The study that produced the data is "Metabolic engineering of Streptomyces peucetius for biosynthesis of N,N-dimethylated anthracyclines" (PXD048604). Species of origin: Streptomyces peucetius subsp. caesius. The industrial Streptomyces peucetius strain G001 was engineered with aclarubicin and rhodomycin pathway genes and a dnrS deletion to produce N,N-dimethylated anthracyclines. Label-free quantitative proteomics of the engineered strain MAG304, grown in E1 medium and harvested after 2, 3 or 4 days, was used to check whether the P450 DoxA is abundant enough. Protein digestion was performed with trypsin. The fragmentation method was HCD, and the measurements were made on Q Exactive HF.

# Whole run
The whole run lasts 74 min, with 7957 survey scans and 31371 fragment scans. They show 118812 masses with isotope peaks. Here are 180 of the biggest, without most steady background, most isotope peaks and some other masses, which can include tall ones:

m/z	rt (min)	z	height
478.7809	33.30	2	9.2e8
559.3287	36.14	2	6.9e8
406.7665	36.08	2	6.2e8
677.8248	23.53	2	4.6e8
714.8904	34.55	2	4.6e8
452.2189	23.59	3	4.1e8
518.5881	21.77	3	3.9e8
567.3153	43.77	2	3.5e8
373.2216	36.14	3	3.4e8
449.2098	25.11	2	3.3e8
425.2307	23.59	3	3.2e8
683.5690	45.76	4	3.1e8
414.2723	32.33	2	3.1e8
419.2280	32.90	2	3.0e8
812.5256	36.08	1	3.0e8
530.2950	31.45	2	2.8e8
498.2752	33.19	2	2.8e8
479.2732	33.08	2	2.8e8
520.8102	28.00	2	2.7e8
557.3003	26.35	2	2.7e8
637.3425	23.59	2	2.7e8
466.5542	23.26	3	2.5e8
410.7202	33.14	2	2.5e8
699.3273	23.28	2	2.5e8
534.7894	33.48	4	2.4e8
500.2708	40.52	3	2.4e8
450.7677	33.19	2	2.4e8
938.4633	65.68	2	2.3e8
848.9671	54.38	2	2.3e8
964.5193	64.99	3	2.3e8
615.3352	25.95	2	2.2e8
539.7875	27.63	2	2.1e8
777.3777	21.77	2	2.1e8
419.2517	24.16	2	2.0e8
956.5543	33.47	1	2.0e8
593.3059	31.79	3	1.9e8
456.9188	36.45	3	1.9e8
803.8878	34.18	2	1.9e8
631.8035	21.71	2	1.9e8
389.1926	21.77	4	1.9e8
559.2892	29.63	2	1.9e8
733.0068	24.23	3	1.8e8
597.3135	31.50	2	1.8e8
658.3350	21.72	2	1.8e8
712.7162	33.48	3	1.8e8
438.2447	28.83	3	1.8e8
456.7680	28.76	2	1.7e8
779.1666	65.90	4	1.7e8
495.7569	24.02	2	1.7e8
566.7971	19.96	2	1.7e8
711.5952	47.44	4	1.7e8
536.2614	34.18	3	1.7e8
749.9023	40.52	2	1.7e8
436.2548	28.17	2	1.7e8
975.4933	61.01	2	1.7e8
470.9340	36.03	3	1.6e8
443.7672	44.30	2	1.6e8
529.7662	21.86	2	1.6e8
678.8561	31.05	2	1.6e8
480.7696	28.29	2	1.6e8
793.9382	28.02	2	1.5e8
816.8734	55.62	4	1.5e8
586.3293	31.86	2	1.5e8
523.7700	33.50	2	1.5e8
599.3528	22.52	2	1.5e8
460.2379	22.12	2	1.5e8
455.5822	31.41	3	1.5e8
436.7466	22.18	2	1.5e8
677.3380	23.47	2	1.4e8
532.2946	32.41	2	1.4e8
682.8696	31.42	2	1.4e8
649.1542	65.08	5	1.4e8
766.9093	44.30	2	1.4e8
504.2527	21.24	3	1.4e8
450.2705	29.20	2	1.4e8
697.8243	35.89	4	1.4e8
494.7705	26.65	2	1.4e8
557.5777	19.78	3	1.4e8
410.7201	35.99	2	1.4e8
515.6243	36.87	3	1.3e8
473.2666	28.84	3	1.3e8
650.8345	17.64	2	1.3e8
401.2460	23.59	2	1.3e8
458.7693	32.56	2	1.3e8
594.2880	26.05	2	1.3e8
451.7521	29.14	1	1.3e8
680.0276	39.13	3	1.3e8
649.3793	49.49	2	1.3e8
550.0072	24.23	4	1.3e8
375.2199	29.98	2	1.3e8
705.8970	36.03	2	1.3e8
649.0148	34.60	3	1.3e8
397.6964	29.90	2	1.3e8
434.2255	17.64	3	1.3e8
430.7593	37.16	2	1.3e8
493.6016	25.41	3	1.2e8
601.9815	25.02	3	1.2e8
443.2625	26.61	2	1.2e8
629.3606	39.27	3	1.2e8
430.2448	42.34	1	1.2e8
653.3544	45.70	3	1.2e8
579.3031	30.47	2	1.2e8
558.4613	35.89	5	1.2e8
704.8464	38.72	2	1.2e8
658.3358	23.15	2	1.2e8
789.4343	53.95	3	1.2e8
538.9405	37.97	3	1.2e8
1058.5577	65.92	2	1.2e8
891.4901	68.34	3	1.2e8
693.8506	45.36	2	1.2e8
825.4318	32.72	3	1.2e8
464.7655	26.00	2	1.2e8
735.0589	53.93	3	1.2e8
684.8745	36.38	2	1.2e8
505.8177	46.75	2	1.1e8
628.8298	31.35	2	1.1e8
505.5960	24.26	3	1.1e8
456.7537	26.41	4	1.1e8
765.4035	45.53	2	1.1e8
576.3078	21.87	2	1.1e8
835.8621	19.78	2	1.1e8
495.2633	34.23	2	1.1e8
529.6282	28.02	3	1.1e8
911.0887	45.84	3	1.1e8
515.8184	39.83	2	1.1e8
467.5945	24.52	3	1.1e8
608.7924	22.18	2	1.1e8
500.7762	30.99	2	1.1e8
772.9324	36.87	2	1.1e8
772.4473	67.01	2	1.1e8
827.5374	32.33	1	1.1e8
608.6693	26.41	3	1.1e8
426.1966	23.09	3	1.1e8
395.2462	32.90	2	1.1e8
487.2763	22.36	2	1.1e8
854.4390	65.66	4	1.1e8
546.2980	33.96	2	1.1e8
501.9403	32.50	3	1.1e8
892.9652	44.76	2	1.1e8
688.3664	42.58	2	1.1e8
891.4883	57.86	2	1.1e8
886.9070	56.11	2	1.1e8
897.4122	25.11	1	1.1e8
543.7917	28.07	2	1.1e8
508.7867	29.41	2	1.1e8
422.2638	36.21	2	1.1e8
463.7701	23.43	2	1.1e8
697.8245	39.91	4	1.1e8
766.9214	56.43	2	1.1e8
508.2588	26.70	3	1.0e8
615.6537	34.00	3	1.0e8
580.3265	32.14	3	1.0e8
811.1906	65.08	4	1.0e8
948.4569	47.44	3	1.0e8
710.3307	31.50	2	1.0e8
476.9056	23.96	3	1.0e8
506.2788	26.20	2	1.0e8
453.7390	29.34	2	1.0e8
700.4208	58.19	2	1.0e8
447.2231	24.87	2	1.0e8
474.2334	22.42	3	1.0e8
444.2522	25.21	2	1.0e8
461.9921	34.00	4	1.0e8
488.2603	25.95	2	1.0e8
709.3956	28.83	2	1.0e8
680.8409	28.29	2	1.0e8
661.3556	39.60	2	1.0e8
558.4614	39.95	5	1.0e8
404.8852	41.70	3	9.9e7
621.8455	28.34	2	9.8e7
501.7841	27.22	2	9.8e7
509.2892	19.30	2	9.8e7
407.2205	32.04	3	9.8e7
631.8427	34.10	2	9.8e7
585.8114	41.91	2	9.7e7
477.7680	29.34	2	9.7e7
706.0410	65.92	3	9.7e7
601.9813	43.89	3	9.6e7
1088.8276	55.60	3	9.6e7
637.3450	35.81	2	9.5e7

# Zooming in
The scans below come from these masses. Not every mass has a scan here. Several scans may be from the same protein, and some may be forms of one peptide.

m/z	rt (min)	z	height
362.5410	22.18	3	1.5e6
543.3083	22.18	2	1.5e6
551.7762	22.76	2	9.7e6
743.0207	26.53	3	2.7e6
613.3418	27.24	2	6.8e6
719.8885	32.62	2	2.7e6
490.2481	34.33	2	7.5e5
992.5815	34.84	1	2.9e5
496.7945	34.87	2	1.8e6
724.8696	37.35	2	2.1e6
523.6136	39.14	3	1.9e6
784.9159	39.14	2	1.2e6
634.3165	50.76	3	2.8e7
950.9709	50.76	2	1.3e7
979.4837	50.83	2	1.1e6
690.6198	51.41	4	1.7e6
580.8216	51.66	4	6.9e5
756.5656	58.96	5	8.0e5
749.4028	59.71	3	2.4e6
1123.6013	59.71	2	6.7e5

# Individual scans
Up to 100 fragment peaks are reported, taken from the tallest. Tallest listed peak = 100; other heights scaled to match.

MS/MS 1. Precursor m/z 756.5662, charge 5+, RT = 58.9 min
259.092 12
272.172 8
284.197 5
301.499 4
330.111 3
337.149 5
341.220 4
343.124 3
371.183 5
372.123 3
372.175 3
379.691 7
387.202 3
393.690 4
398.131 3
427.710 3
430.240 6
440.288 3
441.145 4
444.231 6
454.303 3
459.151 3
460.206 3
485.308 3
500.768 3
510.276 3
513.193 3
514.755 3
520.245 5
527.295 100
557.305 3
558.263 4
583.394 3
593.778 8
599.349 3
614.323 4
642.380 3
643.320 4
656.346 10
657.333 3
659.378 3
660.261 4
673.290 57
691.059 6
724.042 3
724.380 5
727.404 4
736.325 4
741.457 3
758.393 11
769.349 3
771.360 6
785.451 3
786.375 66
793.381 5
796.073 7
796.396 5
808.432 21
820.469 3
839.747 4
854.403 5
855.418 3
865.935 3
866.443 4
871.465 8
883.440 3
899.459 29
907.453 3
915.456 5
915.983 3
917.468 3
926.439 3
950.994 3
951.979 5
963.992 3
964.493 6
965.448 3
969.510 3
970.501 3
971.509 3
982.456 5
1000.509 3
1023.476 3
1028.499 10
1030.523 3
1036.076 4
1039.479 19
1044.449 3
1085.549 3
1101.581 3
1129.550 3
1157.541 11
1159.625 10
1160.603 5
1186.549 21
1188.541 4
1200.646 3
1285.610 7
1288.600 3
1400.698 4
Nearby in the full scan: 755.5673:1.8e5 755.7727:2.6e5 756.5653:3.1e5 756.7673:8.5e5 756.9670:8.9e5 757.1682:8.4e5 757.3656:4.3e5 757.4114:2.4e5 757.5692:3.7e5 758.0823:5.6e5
Peak identities: none
Best candidate: none found

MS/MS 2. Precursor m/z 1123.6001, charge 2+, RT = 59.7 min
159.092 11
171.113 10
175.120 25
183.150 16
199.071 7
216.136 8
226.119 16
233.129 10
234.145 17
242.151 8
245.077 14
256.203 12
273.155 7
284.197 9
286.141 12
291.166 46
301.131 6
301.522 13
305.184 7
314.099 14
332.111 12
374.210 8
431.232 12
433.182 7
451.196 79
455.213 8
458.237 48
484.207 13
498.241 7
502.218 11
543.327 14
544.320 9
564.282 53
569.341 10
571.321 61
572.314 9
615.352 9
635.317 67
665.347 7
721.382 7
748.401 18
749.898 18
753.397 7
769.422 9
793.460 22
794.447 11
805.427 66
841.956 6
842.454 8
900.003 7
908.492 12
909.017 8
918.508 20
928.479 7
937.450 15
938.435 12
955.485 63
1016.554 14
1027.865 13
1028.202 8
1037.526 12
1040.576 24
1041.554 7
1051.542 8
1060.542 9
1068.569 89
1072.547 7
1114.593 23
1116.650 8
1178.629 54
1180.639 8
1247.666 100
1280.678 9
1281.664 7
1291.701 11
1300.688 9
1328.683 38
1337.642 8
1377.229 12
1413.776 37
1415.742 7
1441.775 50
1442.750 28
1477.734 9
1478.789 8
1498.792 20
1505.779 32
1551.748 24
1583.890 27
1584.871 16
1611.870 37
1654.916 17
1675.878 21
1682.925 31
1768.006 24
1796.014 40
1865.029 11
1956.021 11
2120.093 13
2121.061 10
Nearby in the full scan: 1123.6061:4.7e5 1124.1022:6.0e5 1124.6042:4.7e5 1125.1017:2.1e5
Peak identities: internal IG at 171.11, y2-H2O at 216.14, y2 at 234.15, internal GIA at 242.15, y3-H2O at 273.16, internal IGI at 284.20, y3 at 291.17, internal LPY at 374.21, internal PYIG at 431.23, y4-H2O at 433.18, y4 at 451.20, b4 at 458.24, a5 at 543.33, y5 at 564.28, b5 at 571.32, internal PYIGIA at 615.35, y6 at 635.32, b13²⁺ at 721.38, y7 at 748.40, b14²⁺ at 749.90, b7 at 769.42, y8 at 805.43, b16²⁺ at 841.96, b16²⁺+i at 842.45, y9 at 918.51, b9 at 955.49, a10 at 1040.58, b20-H2O²⁺ at 1041.55, b10-NH3 at 1051.54, b10 at 1068.57, precursor-H2O²⁺ at 1114.59, y11 at 1178.63, y12 at 1291.70, a12 at 1300.69, b12 at 1328.68, a13 at 1413.78, b13 at 1441.78, b14 at 1498.79, a15 at 1583.89, b15 at 1611.87, a16 at 1654.92, y16 at 1675.88, b16 at 1682.93, a17 at 1768.01, b17 at 1796.01, b18 at 1956.02
Best candidate: RTAEIPTGELPYIGIALC(cam)GSK (0.99)

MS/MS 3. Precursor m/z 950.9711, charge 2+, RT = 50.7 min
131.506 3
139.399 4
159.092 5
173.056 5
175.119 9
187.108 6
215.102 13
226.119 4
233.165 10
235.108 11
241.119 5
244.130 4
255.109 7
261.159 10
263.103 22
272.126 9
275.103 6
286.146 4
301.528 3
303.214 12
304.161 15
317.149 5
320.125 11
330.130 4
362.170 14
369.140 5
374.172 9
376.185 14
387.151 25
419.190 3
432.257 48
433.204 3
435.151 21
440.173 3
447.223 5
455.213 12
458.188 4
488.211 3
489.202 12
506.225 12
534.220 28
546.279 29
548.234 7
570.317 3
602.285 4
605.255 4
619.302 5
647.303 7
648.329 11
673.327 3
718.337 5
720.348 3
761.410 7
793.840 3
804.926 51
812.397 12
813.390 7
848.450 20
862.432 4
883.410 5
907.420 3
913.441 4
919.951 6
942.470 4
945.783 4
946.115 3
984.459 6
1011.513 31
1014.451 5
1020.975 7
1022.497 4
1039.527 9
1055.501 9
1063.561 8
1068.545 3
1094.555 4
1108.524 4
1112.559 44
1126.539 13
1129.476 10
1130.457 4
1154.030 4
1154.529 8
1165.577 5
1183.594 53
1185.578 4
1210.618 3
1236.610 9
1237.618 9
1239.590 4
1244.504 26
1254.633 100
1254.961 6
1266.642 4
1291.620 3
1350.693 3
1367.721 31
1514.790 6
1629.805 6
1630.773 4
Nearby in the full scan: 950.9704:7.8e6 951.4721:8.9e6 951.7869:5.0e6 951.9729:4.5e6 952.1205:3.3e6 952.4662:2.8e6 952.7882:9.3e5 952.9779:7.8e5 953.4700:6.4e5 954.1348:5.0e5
Peak identities: b2 at 173.06, internal DV-CO at 187.11, internal DV at 215.10, internal FI-CO at 233.17, internal DF-CO at 235.11, a3 at 244.13, internal FI at 261.16, internal DF at 263.10, b3 at 272.13, y2 at 303.21, internal DVD at 330.13, internal VDF at 362.17, b4-H2O at 369.14, internal DFI at 376.19, b4 at 387.15, y3 at 432.26, internal DFIA at 447.22, a5 at 506.23, b5 at 534.22, y11-NH3²⁺ at 619.30, b6 at 647.30, y5 at 648.33, b7 at 718.34, y6 at 761.41, y7 at 848.45, y8 at 1011.51, y9-H2O at 1094.56, y9 at 1112.56, y10-H2O at 1165.58, y10 at 1183.59, y11-NH3 at 1237.62, y11 at 1254.63, y12-NH3 at 1350.69, y12 at 1367.72, y13 at 1514.79, y14 at 1629.81
Best candidate: GDVDFIAATYSITDERK (0.99)

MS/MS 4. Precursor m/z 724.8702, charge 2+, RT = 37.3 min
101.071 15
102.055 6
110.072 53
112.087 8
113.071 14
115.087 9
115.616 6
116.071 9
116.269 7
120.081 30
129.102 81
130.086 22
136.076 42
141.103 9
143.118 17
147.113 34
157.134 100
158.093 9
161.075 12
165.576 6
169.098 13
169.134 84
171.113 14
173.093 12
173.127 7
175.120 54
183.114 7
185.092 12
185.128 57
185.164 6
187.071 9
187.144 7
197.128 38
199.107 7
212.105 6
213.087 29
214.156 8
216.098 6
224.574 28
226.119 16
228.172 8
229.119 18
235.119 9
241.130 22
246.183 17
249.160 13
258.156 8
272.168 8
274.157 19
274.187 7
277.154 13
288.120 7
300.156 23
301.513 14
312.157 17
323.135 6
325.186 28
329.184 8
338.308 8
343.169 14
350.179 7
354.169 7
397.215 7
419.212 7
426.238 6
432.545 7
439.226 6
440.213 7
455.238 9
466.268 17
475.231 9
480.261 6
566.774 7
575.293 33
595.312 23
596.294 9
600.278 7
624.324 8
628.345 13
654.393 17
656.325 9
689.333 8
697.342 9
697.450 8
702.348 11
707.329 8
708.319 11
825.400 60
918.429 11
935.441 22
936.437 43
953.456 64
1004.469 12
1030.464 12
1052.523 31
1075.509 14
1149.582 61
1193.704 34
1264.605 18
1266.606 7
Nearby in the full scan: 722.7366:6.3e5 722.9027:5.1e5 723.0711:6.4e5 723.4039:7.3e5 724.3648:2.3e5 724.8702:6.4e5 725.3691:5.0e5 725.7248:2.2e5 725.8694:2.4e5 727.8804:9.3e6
Peak identities: Imm-Q at 101.07, Imm-E at 102.06, y1-H2O at 129.10, y1-NH3 at 130.09, Imm-Y at 136.08, y1 at 147.11, a2 at 157.13, b2 at 185.13, y2-H2O at 228.17, y2 at 246.18, b3 at 300.16, internal DPV at 312.16, internal PVQ at 325.19, internal VQT at 329.18, y6-NH3²⁺ at 354.17, b4 at 397.22, internal PVQT at 426.24, internal DPVQ at 440.21, y4 at 466.27, y10-NH3²⁺ at 566.77, y10²⁺ at 575.29, y5 at 595.31, y6-NH3 at 707.33, y7 at 825.40, y8-H2O at 935.44, y8-NH3 at 936.44, y8 at 953.46, y9 at 1052.52, y10 at 1149.58, y11 at 1264.61
Best candidate: ALDPVQTEEGYVK (0.99)
From: histidine kinase (OGH68_26225, A0ABY6IC99)

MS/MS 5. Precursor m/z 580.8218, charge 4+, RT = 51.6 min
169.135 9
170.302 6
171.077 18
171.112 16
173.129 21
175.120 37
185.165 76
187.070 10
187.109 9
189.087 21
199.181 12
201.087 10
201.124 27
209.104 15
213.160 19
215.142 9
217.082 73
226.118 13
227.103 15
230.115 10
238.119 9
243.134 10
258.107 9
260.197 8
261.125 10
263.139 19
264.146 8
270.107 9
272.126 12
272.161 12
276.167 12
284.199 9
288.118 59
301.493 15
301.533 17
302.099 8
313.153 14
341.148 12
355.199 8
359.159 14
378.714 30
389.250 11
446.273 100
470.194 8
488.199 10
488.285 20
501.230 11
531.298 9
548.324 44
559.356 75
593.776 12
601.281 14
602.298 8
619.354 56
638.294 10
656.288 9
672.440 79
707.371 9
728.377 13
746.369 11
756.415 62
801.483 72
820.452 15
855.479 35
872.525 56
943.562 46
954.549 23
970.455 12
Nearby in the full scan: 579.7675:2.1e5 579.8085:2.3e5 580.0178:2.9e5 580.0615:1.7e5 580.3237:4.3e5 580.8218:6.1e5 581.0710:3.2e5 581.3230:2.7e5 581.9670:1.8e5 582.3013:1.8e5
Peak identities: y1 at 175.12, a2 at 185.17, b2 at 213.16, internal SLA at 272.16, internal LAV at 284.20, internal DAD at 302.10, internal GGPE at 341.15, internal PEK at 355.20, y6²⁺ at 378.71, y4-NH3 at 531.30, y4 at 548.32, y5 at 619.35, internal PEKDAD at 656.29, y6 at 756.42, y15²⁺ at 820.45, y7 at 855.48, y8 at 954.55
Best candidate: VLGGPEKDADLSLAVVHAPYLR (0.90)
From: Metallophosphoesterase (OGH68_19990, A0ABY6ICC9)

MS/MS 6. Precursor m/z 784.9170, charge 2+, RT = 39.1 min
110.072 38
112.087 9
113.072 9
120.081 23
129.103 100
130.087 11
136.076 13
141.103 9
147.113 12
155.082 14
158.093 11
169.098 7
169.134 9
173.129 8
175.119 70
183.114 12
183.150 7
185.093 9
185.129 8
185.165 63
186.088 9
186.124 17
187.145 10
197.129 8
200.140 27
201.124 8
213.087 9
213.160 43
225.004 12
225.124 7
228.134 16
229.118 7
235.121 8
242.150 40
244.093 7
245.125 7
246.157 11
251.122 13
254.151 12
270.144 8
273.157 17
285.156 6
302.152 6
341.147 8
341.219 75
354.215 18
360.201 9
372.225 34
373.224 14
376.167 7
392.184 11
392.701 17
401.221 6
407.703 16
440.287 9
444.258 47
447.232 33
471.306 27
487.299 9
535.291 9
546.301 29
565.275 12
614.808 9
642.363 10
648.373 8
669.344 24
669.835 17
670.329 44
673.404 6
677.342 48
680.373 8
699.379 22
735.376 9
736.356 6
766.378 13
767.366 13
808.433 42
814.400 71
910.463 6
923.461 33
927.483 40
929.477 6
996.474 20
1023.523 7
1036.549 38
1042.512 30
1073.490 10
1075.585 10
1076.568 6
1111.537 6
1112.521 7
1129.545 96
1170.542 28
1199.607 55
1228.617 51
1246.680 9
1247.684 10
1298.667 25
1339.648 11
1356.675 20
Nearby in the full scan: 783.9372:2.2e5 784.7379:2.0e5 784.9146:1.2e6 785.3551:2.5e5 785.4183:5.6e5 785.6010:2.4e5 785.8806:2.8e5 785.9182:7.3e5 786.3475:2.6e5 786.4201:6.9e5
Peak identities: Imm-H at 110.07, Imm-R-NH3 at 112.09, y1-NH3 at 158.09, y1 at 175.12, a2 at 185.17, internal GQ at 186.09, internal QV-CO at 200.14, internal DI-CO at 201.12, b2 at 213.16, internal QV at 228.13, internal DI at 229.12, internal LQ at 242.15, b3 at 341.22, y3 at 360.20, y7²⁺ at 407.70, b4 at 440.29, y4 at 447.23, y5 at 546.30, y10²⁺ at 565.28, y11²⁺ at 614.81, y12-H2O²⁺ at 669.84, y12-NH3²⁺ at 670.33, y6 at 677.34, y13²⁺ at 735.38, y7 at 814.40, y8-NH3 at 910.46, y8 at 927.48, b9 at 1023.52, y9 at 1042.51, y10-H2O at 1111.54, y10-NH3 at 1112.52, y10 at 1129.55, y11 at 1228.62, y12-NH3 at 1339.65, y12 at 1356.68
Best candidate: VLQVSDIHMVSGQR (0.99)
From: Metallophosphoesterase (OGH68_19990, A0ABY6ICC9)

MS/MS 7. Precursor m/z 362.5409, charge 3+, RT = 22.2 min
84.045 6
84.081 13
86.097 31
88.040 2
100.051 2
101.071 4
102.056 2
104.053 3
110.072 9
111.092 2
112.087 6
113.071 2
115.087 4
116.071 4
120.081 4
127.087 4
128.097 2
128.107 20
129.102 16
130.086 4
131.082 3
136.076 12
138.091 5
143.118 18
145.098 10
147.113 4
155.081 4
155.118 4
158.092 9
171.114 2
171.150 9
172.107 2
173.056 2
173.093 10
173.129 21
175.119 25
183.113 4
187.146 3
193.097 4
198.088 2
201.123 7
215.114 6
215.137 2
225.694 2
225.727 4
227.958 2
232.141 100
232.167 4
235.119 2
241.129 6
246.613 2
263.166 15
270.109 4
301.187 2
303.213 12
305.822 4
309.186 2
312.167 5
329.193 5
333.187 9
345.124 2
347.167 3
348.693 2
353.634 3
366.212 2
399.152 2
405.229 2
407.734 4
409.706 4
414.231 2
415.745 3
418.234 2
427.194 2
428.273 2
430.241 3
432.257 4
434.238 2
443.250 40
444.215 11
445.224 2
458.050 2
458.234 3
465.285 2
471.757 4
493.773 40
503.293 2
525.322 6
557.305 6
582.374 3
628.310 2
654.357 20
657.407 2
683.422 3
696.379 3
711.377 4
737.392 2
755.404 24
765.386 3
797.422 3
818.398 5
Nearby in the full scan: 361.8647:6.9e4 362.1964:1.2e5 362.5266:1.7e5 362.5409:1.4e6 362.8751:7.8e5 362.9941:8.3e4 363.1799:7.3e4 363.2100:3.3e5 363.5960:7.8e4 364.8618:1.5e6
Peak identities: Imm-L/I at 86.10, Imm-D at 88.04, Imm-R-NH3 at 112.09, internal TA-CO at 145.10, internal TA-H2O at 155.08, y1-NH3 at 158.09, internal DG at 173.06, internal TA at 173.09, a2 at 173.13, y1 at 175.12, b2-H2O at 183.11, b2 at 201.12, y2-NH3 at 215.11, y2 at 232.14, internal PDG at 270.11, internal ATR at 329.19, y3 at 347.17, y6-NH3²⁺ at 348.69, y7²⁺ at 407.73, y4-NH3 at 427.19, internal TATR at 430.24, y8²⁺ at 443.25, y9²⁺ at 493.77, y5 at 557.31, y6-NH3 at 696.38, y7-NH3 at 797.42
Best candidate: VTATRLPDGR (0.99)
From: histidine kinase (OGH68_26225, A0ABY6IC99)

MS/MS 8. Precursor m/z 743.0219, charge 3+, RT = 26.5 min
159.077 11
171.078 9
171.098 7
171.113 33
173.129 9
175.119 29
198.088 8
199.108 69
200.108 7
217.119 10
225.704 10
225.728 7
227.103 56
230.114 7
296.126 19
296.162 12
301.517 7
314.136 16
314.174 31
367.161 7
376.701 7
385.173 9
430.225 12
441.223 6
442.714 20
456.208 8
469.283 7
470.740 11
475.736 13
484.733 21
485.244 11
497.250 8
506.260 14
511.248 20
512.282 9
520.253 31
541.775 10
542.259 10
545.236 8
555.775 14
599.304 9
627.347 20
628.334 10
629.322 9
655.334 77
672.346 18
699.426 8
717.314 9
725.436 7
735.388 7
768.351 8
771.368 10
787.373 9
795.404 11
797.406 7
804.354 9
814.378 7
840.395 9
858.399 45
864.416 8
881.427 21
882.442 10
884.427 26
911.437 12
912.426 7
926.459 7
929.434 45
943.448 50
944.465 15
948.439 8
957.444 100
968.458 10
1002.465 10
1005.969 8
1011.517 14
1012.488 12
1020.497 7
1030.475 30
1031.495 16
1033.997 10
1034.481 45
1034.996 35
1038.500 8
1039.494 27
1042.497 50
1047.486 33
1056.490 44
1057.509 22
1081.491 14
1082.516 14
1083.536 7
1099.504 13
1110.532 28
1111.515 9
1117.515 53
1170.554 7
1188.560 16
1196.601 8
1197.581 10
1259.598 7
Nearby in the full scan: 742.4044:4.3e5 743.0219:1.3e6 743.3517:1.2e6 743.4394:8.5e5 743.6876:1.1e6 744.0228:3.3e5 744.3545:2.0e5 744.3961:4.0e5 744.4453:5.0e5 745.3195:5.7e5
Peak identities: internal SA at 159.08, y2-H2O at 199.11, y2 at 217.12, internal PE at 227.10, internal SAA at 230.11, internal PES-H2O at 296.13, y3-H2O at 296.16, internal PES at 314.14, y3 at 314.17, b7²⁺ at 376.70, internal APES at 385.17, b3 at 430.23, b8²⁺ at 441.22, y9-H2O²⁺ at 456.21, b9-H2O²⁺ at 475.74, b9²⁺ at 484.73, b10-H2O²⁺ at 511.25, b10²⁺ at 520.25, b11²⁺ at 555.78, b6 at 655.33, y7 at 771.37, y8-H2O at 840.40, y8 at 858.40, b17²⁺ at 864.42, b8 at 881.43, y9-H2O at 911.44, y9 at 929.43, b19-H2O²⁺ at 948.44, b19²⁺ at 957.44, b9 at 968.46, b20²⁺ at 1005.97, y10-H2O at 1012.49, y10 at 1030.48, b10 at 1039.49, b21-H2O²⁺ at 1047.49, b21²⁺ at 1056.49, y11-H2O at 1099.50, b11 at 1110.53, y11 at 1117.52, y12-H2O at 1170.55, y12 at 1188.56, b12 at 1197.58, y13 at 1259.60
Best candidate: LC(cam)RGPAPESAASTASDRGEPTP (0.99)

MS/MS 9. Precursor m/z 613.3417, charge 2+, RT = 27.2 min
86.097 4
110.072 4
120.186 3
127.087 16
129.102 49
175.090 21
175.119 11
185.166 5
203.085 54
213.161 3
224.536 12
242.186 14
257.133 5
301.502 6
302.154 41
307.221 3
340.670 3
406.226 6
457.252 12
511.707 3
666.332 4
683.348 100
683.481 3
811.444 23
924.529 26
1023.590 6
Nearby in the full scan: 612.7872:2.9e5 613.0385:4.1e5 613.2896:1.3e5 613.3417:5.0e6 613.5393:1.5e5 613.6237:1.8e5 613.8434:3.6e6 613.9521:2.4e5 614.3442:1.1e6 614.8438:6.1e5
Peak identities: Imm-L/I at 86.10, a2 at 175.09, y1 at 175.12, internal VL-CO at 185.17, b2 at 203.09, internal VL at 213.16, internal LK at 242.19, b3 at 302.15, y7²⁺ at 406.23, y4 at 457.25, y6 at 683.35, y7 at 811.44, y8 at 924.53, y9 at 1023.59
Best candidate: AMVLKPENPAR (0.99)

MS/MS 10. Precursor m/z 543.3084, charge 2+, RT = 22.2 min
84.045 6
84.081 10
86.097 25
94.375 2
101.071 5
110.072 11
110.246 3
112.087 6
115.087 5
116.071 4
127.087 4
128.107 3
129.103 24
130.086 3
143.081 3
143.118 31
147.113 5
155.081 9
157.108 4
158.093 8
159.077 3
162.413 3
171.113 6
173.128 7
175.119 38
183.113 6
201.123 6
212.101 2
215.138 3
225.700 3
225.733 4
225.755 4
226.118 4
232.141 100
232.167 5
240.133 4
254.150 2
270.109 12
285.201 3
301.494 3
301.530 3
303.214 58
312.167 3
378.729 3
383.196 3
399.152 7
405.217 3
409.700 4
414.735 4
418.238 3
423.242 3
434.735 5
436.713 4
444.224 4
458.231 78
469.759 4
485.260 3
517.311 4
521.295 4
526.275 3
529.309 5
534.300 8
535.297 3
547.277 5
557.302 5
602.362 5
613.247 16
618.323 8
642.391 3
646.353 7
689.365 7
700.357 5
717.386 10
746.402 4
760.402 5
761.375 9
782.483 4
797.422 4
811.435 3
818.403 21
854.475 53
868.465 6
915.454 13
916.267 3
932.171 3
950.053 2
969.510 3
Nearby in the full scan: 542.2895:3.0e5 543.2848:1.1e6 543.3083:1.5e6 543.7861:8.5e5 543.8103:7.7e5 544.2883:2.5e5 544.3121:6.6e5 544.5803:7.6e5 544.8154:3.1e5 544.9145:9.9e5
The same neutral mass as scan 7, at another charge and at about the same time. Shared peaks include that scan's b2, y1, y2 and y5.
Peak identities: Imm-L/I at 86.10, Imm-R-NH3 at 112.09, y1-H2O at 157.11, y1-NH3 at 158.09, a2 at 173.13, y1 at 175.12, b2-H2O at 183.11, b2 at 201.12, y2 at 232.14, b3-H2O at 254.15, internal PDG at 270.11, y8-NH3²⁺ at 434.74, y4 at 444.22, y9-NH3²⁺ at 485.26, b5 at 529.31, precursor-H2O²⁺ at 534.30, y5 at 557.30, b6 at 642.39, y7-NH3 at 797.42, b8 at 854.48, y8-NH3 at 868.47, y9-NH3 at 969.51
Best candidate: VTATRLPDGR (0.99)
From: histidine kinase (OGH68_26225, A0ABY6IC99)
Likely co-fragmented peptide: GLPGDEVDKR (2+), giving b2 at 171.11, y2 at 303.21, y3 at 418.24, y4 at 517.31, y5 at 646.35, y6 at 761.38, y7 at 818.40, y8 at 915.45

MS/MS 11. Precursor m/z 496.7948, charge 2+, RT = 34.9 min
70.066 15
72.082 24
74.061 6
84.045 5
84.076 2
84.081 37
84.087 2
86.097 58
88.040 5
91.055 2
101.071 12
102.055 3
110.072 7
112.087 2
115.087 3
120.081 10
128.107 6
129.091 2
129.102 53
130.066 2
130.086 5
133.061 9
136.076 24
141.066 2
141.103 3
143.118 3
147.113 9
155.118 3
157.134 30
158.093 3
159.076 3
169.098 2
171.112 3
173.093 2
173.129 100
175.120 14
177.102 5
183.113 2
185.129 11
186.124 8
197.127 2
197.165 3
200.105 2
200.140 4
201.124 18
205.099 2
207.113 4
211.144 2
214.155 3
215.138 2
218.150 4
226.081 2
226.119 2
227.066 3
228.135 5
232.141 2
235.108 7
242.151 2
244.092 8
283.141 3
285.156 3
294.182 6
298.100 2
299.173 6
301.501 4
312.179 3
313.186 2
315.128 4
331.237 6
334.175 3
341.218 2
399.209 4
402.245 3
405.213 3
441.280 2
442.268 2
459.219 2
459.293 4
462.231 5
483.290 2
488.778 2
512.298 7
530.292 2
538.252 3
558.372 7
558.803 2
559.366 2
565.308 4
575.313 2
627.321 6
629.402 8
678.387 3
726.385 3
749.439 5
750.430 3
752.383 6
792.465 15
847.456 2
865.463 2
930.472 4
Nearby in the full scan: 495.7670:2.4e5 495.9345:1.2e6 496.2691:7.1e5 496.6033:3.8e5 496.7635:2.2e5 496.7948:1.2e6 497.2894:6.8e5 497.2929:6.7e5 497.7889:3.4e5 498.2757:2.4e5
Peak identities: Imm-V at 72.08, a1 at 74.06, Imm-Q-NH3 at 84.05, Imm-K-NH3 at 84.08, Imm-L/I at 86.10, Imm-Q at 101.07, y1-H2O at 129.10, y1-NH3 at 130.09, Imm-Y at 136.08, y1 at 147.11, a2 at 173.13, b2-H2O at 183.11, y2-H2O at 200.14, b2 at 201.12, y2 at 218.15, internal AVQ at 299.17, internal QLA at 313.19, y3 at 331.24, internal VYA at 334.18, internal VQL at 341.22, y4-H2O at 441.28, y4-NH3 at 442.27, y4 at 459.29, y6 at 629.40, y7 at 792.47
Best candidate: TVYAVQLAK (0.99)
From: histidine kinase (OGH68_26225, A0ABY6IC99)
Likely co-fragmented peptide: KLTIDEFK (2+), giving y2 at 294.18, y4 at 538.25, y6 at 752.38, b7 at 847.46, y7 at 865.46

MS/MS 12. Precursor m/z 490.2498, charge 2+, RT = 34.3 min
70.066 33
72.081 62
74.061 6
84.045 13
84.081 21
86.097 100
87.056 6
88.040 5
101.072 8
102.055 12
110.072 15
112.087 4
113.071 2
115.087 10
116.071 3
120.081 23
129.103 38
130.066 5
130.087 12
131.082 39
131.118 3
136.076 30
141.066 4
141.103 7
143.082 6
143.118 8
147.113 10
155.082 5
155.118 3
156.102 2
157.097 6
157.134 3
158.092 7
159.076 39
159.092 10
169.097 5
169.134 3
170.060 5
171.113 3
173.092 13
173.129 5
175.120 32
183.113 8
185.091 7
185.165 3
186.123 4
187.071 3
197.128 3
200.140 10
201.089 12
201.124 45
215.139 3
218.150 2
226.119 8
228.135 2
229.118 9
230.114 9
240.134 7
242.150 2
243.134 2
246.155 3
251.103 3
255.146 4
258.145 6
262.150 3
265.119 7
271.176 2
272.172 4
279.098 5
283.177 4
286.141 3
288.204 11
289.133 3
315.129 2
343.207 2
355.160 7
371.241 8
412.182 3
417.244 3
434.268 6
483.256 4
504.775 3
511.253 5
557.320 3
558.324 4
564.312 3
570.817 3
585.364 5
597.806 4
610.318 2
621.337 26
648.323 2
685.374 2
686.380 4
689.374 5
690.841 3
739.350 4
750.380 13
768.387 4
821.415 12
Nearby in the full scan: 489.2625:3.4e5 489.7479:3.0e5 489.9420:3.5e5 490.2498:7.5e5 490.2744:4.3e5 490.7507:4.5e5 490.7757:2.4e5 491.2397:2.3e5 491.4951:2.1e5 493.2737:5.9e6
Peak identities: Imm-E-H2O at 84.05, Imm-L/I at 86.10, Imm-E at 102.06, Imm-R-NH3 at 112.09, Imm-F at 120.08, a2 at 131.08, b2-H2O at 141.07, y1-NH3 at 158.09, b2 at 159.08, y1 at 175.12, b3 at 230.11, y2-NH3 at 271.18, y2 at 288.20, y3 at 417.24, y4 at 564.31, y5 at 621.34, y6 at 750.38, y7 at 821.42
Best candidate: SAAEGFELR (0.99)
From: FO synthase (OGH68_15420, A0ABY6I6V2)

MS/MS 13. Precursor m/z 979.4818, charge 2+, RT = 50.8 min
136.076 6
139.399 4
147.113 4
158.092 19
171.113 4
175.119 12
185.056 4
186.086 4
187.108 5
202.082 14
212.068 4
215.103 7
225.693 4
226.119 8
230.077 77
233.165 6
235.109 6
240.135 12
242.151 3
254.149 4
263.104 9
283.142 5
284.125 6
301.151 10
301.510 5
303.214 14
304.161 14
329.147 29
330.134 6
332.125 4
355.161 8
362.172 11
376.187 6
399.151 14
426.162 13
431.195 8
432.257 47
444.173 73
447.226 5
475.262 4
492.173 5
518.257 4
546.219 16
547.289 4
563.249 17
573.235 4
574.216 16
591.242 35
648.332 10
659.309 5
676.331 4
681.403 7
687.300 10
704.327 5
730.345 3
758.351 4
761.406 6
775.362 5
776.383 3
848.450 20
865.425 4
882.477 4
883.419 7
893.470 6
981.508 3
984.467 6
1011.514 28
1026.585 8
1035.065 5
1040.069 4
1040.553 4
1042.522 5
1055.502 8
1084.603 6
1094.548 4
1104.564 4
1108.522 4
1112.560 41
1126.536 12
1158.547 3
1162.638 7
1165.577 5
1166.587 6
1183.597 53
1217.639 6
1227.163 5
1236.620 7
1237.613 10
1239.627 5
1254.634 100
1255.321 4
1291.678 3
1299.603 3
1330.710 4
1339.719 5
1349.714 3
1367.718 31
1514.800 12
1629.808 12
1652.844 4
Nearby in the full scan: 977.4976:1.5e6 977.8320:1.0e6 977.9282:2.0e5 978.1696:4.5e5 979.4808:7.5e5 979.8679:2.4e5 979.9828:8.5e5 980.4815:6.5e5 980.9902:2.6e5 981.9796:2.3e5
Relative to scan 3, this peptide measures about 57.02 Da heavier. Recurring here: scan 3's y7, y8, y9, y10, y11, y12, y13 and y14. Shifted by that mass: that scan's b2 to 230.08, b3 to 329.15, b4 to 444.17, b5 to 591.24, b6 to 704.33.
Peak identities: Imm-Y at 136.08, y1 at 147.11, internal DV-CO at 187.11, a2 at 202.08, b2-H2O at 212.07, internal DV at 215.10, b2 at 230.08, internal DF-CO at 235.11, internal DF at 263.10, a3 at 301.15, y2 at 303.21, b3 at 329.15, internal VDF at 362.17, internal DFI at 376.19, b4-H2O at 426.16, y3 at 432.26, b4 at 444.17, internal DFIA at 447.23, y4 at 547.29, a5 at 563.25, b5-H2O at 573.24, b5 at 591.24, y5 at 648.33, a6 at 676.33, b6 at 704.33, b7 at 775.36, y7 at 848.45, y8 at 1011.51, y9-H2O at 1094.55, y9 at 1112.56, y10-H2O at 1165.58, y10-H2O+i at 1166.59, y10 at 1183.60, y11-H2O at 1236.62, y11-NH3 at 1237.61, y11 at 1254.63, y12-H2O at 1349.71, y12 at 1367.72, y13 at 1514.80, y14 at 1629.81
Best candidate: (cam)-GDVDFIAATYSITDERK (0.65); or GD(cam)VDFIAATYSITDERK (0.10)

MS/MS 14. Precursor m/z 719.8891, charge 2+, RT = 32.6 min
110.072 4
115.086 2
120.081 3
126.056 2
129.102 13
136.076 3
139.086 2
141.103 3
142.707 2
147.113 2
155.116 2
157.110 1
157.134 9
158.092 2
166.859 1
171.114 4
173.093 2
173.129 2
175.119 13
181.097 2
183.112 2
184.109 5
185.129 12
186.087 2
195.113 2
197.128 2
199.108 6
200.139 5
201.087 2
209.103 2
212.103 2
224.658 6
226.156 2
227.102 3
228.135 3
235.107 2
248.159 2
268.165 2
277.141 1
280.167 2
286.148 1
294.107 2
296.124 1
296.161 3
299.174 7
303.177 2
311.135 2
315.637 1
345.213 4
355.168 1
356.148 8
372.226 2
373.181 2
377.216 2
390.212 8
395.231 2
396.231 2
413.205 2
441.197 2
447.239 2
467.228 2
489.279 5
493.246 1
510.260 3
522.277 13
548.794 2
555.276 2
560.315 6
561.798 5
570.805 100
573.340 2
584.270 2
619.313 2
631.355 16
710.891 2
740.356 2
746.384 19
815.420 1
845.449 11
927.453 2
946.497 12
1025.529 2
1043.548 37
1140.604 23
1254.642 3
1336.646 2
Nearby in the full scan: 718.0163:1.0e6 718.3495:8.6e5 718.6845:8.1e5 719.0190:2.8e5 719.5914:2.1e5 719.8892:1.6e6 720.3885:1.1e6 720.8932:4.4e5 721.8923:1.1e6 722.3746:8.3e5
Peak identities: y1-H2O at 157.11, a2 at 157.13, y1-NH3 at 158.09, internal AV at 171.11, y1 at 175.12, internal PT-H2O at 181.10, internal NP-CO at 184.11, b2 at 185.13, internal AN at 186.09, internal PP at 195.11, internal PT at 199.11, internal NP at 212.10, y2-NH3 at 286.15, internal PPT at 296.16, b3 at 299.17, y2 at 303.18, y3-NH3 at 373.18, y3 at 390.21, internal PPTV at 395.23, b4 at 396.23, internal PTVD at 413.21, y4 at 489.28, internal PPTVD at 510.26, y10²⁺ at 522.28, internal PTVDAA at 555.28, y5 at 560.32, y11-H2O²⁺ at 561.80, y11²⁺ at 570.81, y12-NH3²⁺ at 619.31, y6 at 631.36, precursor-H2O²⁺ at 710.89, y7 at 746.38, y8 at 845.45, y9 at 946.50, y10-H2O at 1025.53, y10 at 1043.55, y11 at 1140.60, y12 at 1254.64
Best candidate: LANPPTVDAAVSQR (0.99)
From: histidine kinase (OGH68_26225, A0ABY6IC99)

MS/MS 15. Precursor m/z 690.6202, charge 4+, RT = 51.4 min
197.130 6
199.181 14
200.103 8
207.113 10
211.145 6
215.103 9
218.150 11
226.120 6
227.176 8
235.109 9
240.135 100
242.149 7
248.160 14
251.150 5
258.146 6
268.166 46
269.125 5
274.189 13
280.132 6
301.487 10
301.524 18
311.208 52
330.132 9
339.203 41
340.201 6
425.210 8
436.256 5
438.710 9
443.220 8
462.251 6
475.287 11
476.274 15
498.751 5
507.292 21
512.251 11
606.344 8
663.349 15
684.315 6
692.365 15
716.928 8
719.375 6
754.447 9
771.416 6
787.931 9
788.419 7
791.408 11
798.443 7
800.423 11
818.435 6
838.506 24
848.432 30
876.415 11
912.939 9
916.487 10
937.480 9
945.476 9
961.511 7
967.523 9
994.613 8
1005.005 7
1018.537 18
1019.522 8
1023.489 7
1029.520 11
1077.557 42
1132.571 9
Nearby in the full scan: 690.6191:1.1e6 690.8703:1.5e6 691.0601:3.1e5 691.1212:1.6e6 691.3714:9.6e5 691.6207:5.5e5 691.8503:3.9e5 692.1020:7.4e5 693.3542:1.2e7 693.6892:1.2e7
Peak identities: y2 at 218.15, internal PGA at 226.12, internal PAA at 240.14, internal AAV at 242.15, internal SGI at 258.15, b3 at 268.17, internal AVPA at 339.20, b5 at 436.26, y5 at 475.29, b6 at 507.29, y7 at 663.35, y9 at 791.41, y10 at 848.43, y11 at 961.51, y12 at 1018.54, b23²⁺ at 1077.56
Best candidate: PAVPAAVPGAMERPHFIGIGGAGMSGIAK (0.90)

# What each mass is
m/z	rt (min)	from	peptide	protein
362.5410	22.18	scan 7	VTATRLPDGR	histidine kinase (A0ABY6IC99)
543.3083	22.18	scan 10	VTATRLPDGR	histidine kinase (A0ABY6IC99)
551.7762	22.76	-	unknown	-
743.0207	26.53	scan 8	LC(cam)RGPAPESAASTASDRGEPTP	-
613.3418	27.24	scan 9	AMVLKPENPAR	-
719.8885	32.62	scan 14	LANPPTVDAAVSQR	histidine kinase (A0ABY6IC99)
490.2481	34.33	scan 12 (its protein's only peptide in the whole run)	SAAEGFELR	FO synthase (A0ABY6I6V2) (rests on one peptide)
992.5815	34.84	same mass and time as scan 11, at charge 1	TVYAVQLAK	histidine kinase (A0ABY6IC99)
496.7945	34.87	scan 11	TVYAVQLAK	histidine kinase (A0ABY6IC99)
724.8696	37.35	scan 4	ALDPVQTEEGYVK	histidine kinase (A0ABY6IC99)
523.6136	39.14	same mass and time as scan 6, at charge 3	VLQVSDIHMVSGQR	Metallophosphoesterase (A0ABY6ICC9)
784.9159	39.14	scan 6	VLQVSDIHMVSGQR	Metallophosphoesterase (A0ABY6ICC9)
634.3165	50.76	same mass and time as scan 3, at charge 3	GDVDFIAATYSITDERK	-
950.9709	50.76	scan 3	GDVDFIAATYSITDERK	-
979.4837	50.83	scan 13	(cam)-GDVDFIAATYSITDERK (uncertain)	-
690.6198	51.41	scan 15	PAVPAAVPGAMERPHFIGIGGAGMSGIAK	-
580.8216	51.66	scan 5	VLGGPEKDADLSLAVVHAPYLR	Metallophosphoesterase (A0ABY6ICC9)
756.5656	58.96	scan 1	unknown	-
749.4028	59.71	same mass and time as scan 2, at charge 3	RTAEIPTGELPYIGIALC(cam)GSK	-
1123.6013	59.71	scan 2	RTAEIPTGELPYIGIALC(cam)GSK	-

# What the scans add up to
- Scans 4, 7, 10, 11 and 14: 4 peptides of histidine kinase (OGH68_26225, A0ABY6IC99). These scans cover residues 192-204, 229-237, 621-630 and 654-667 of its 1093 residues.
- Scans 5 and 6: 2 peptides of Metallophosphoesterase (OGH68_19990, A0ABY6ICC9). These scans cover residues 53-66 and 203-224 of its 312 residues.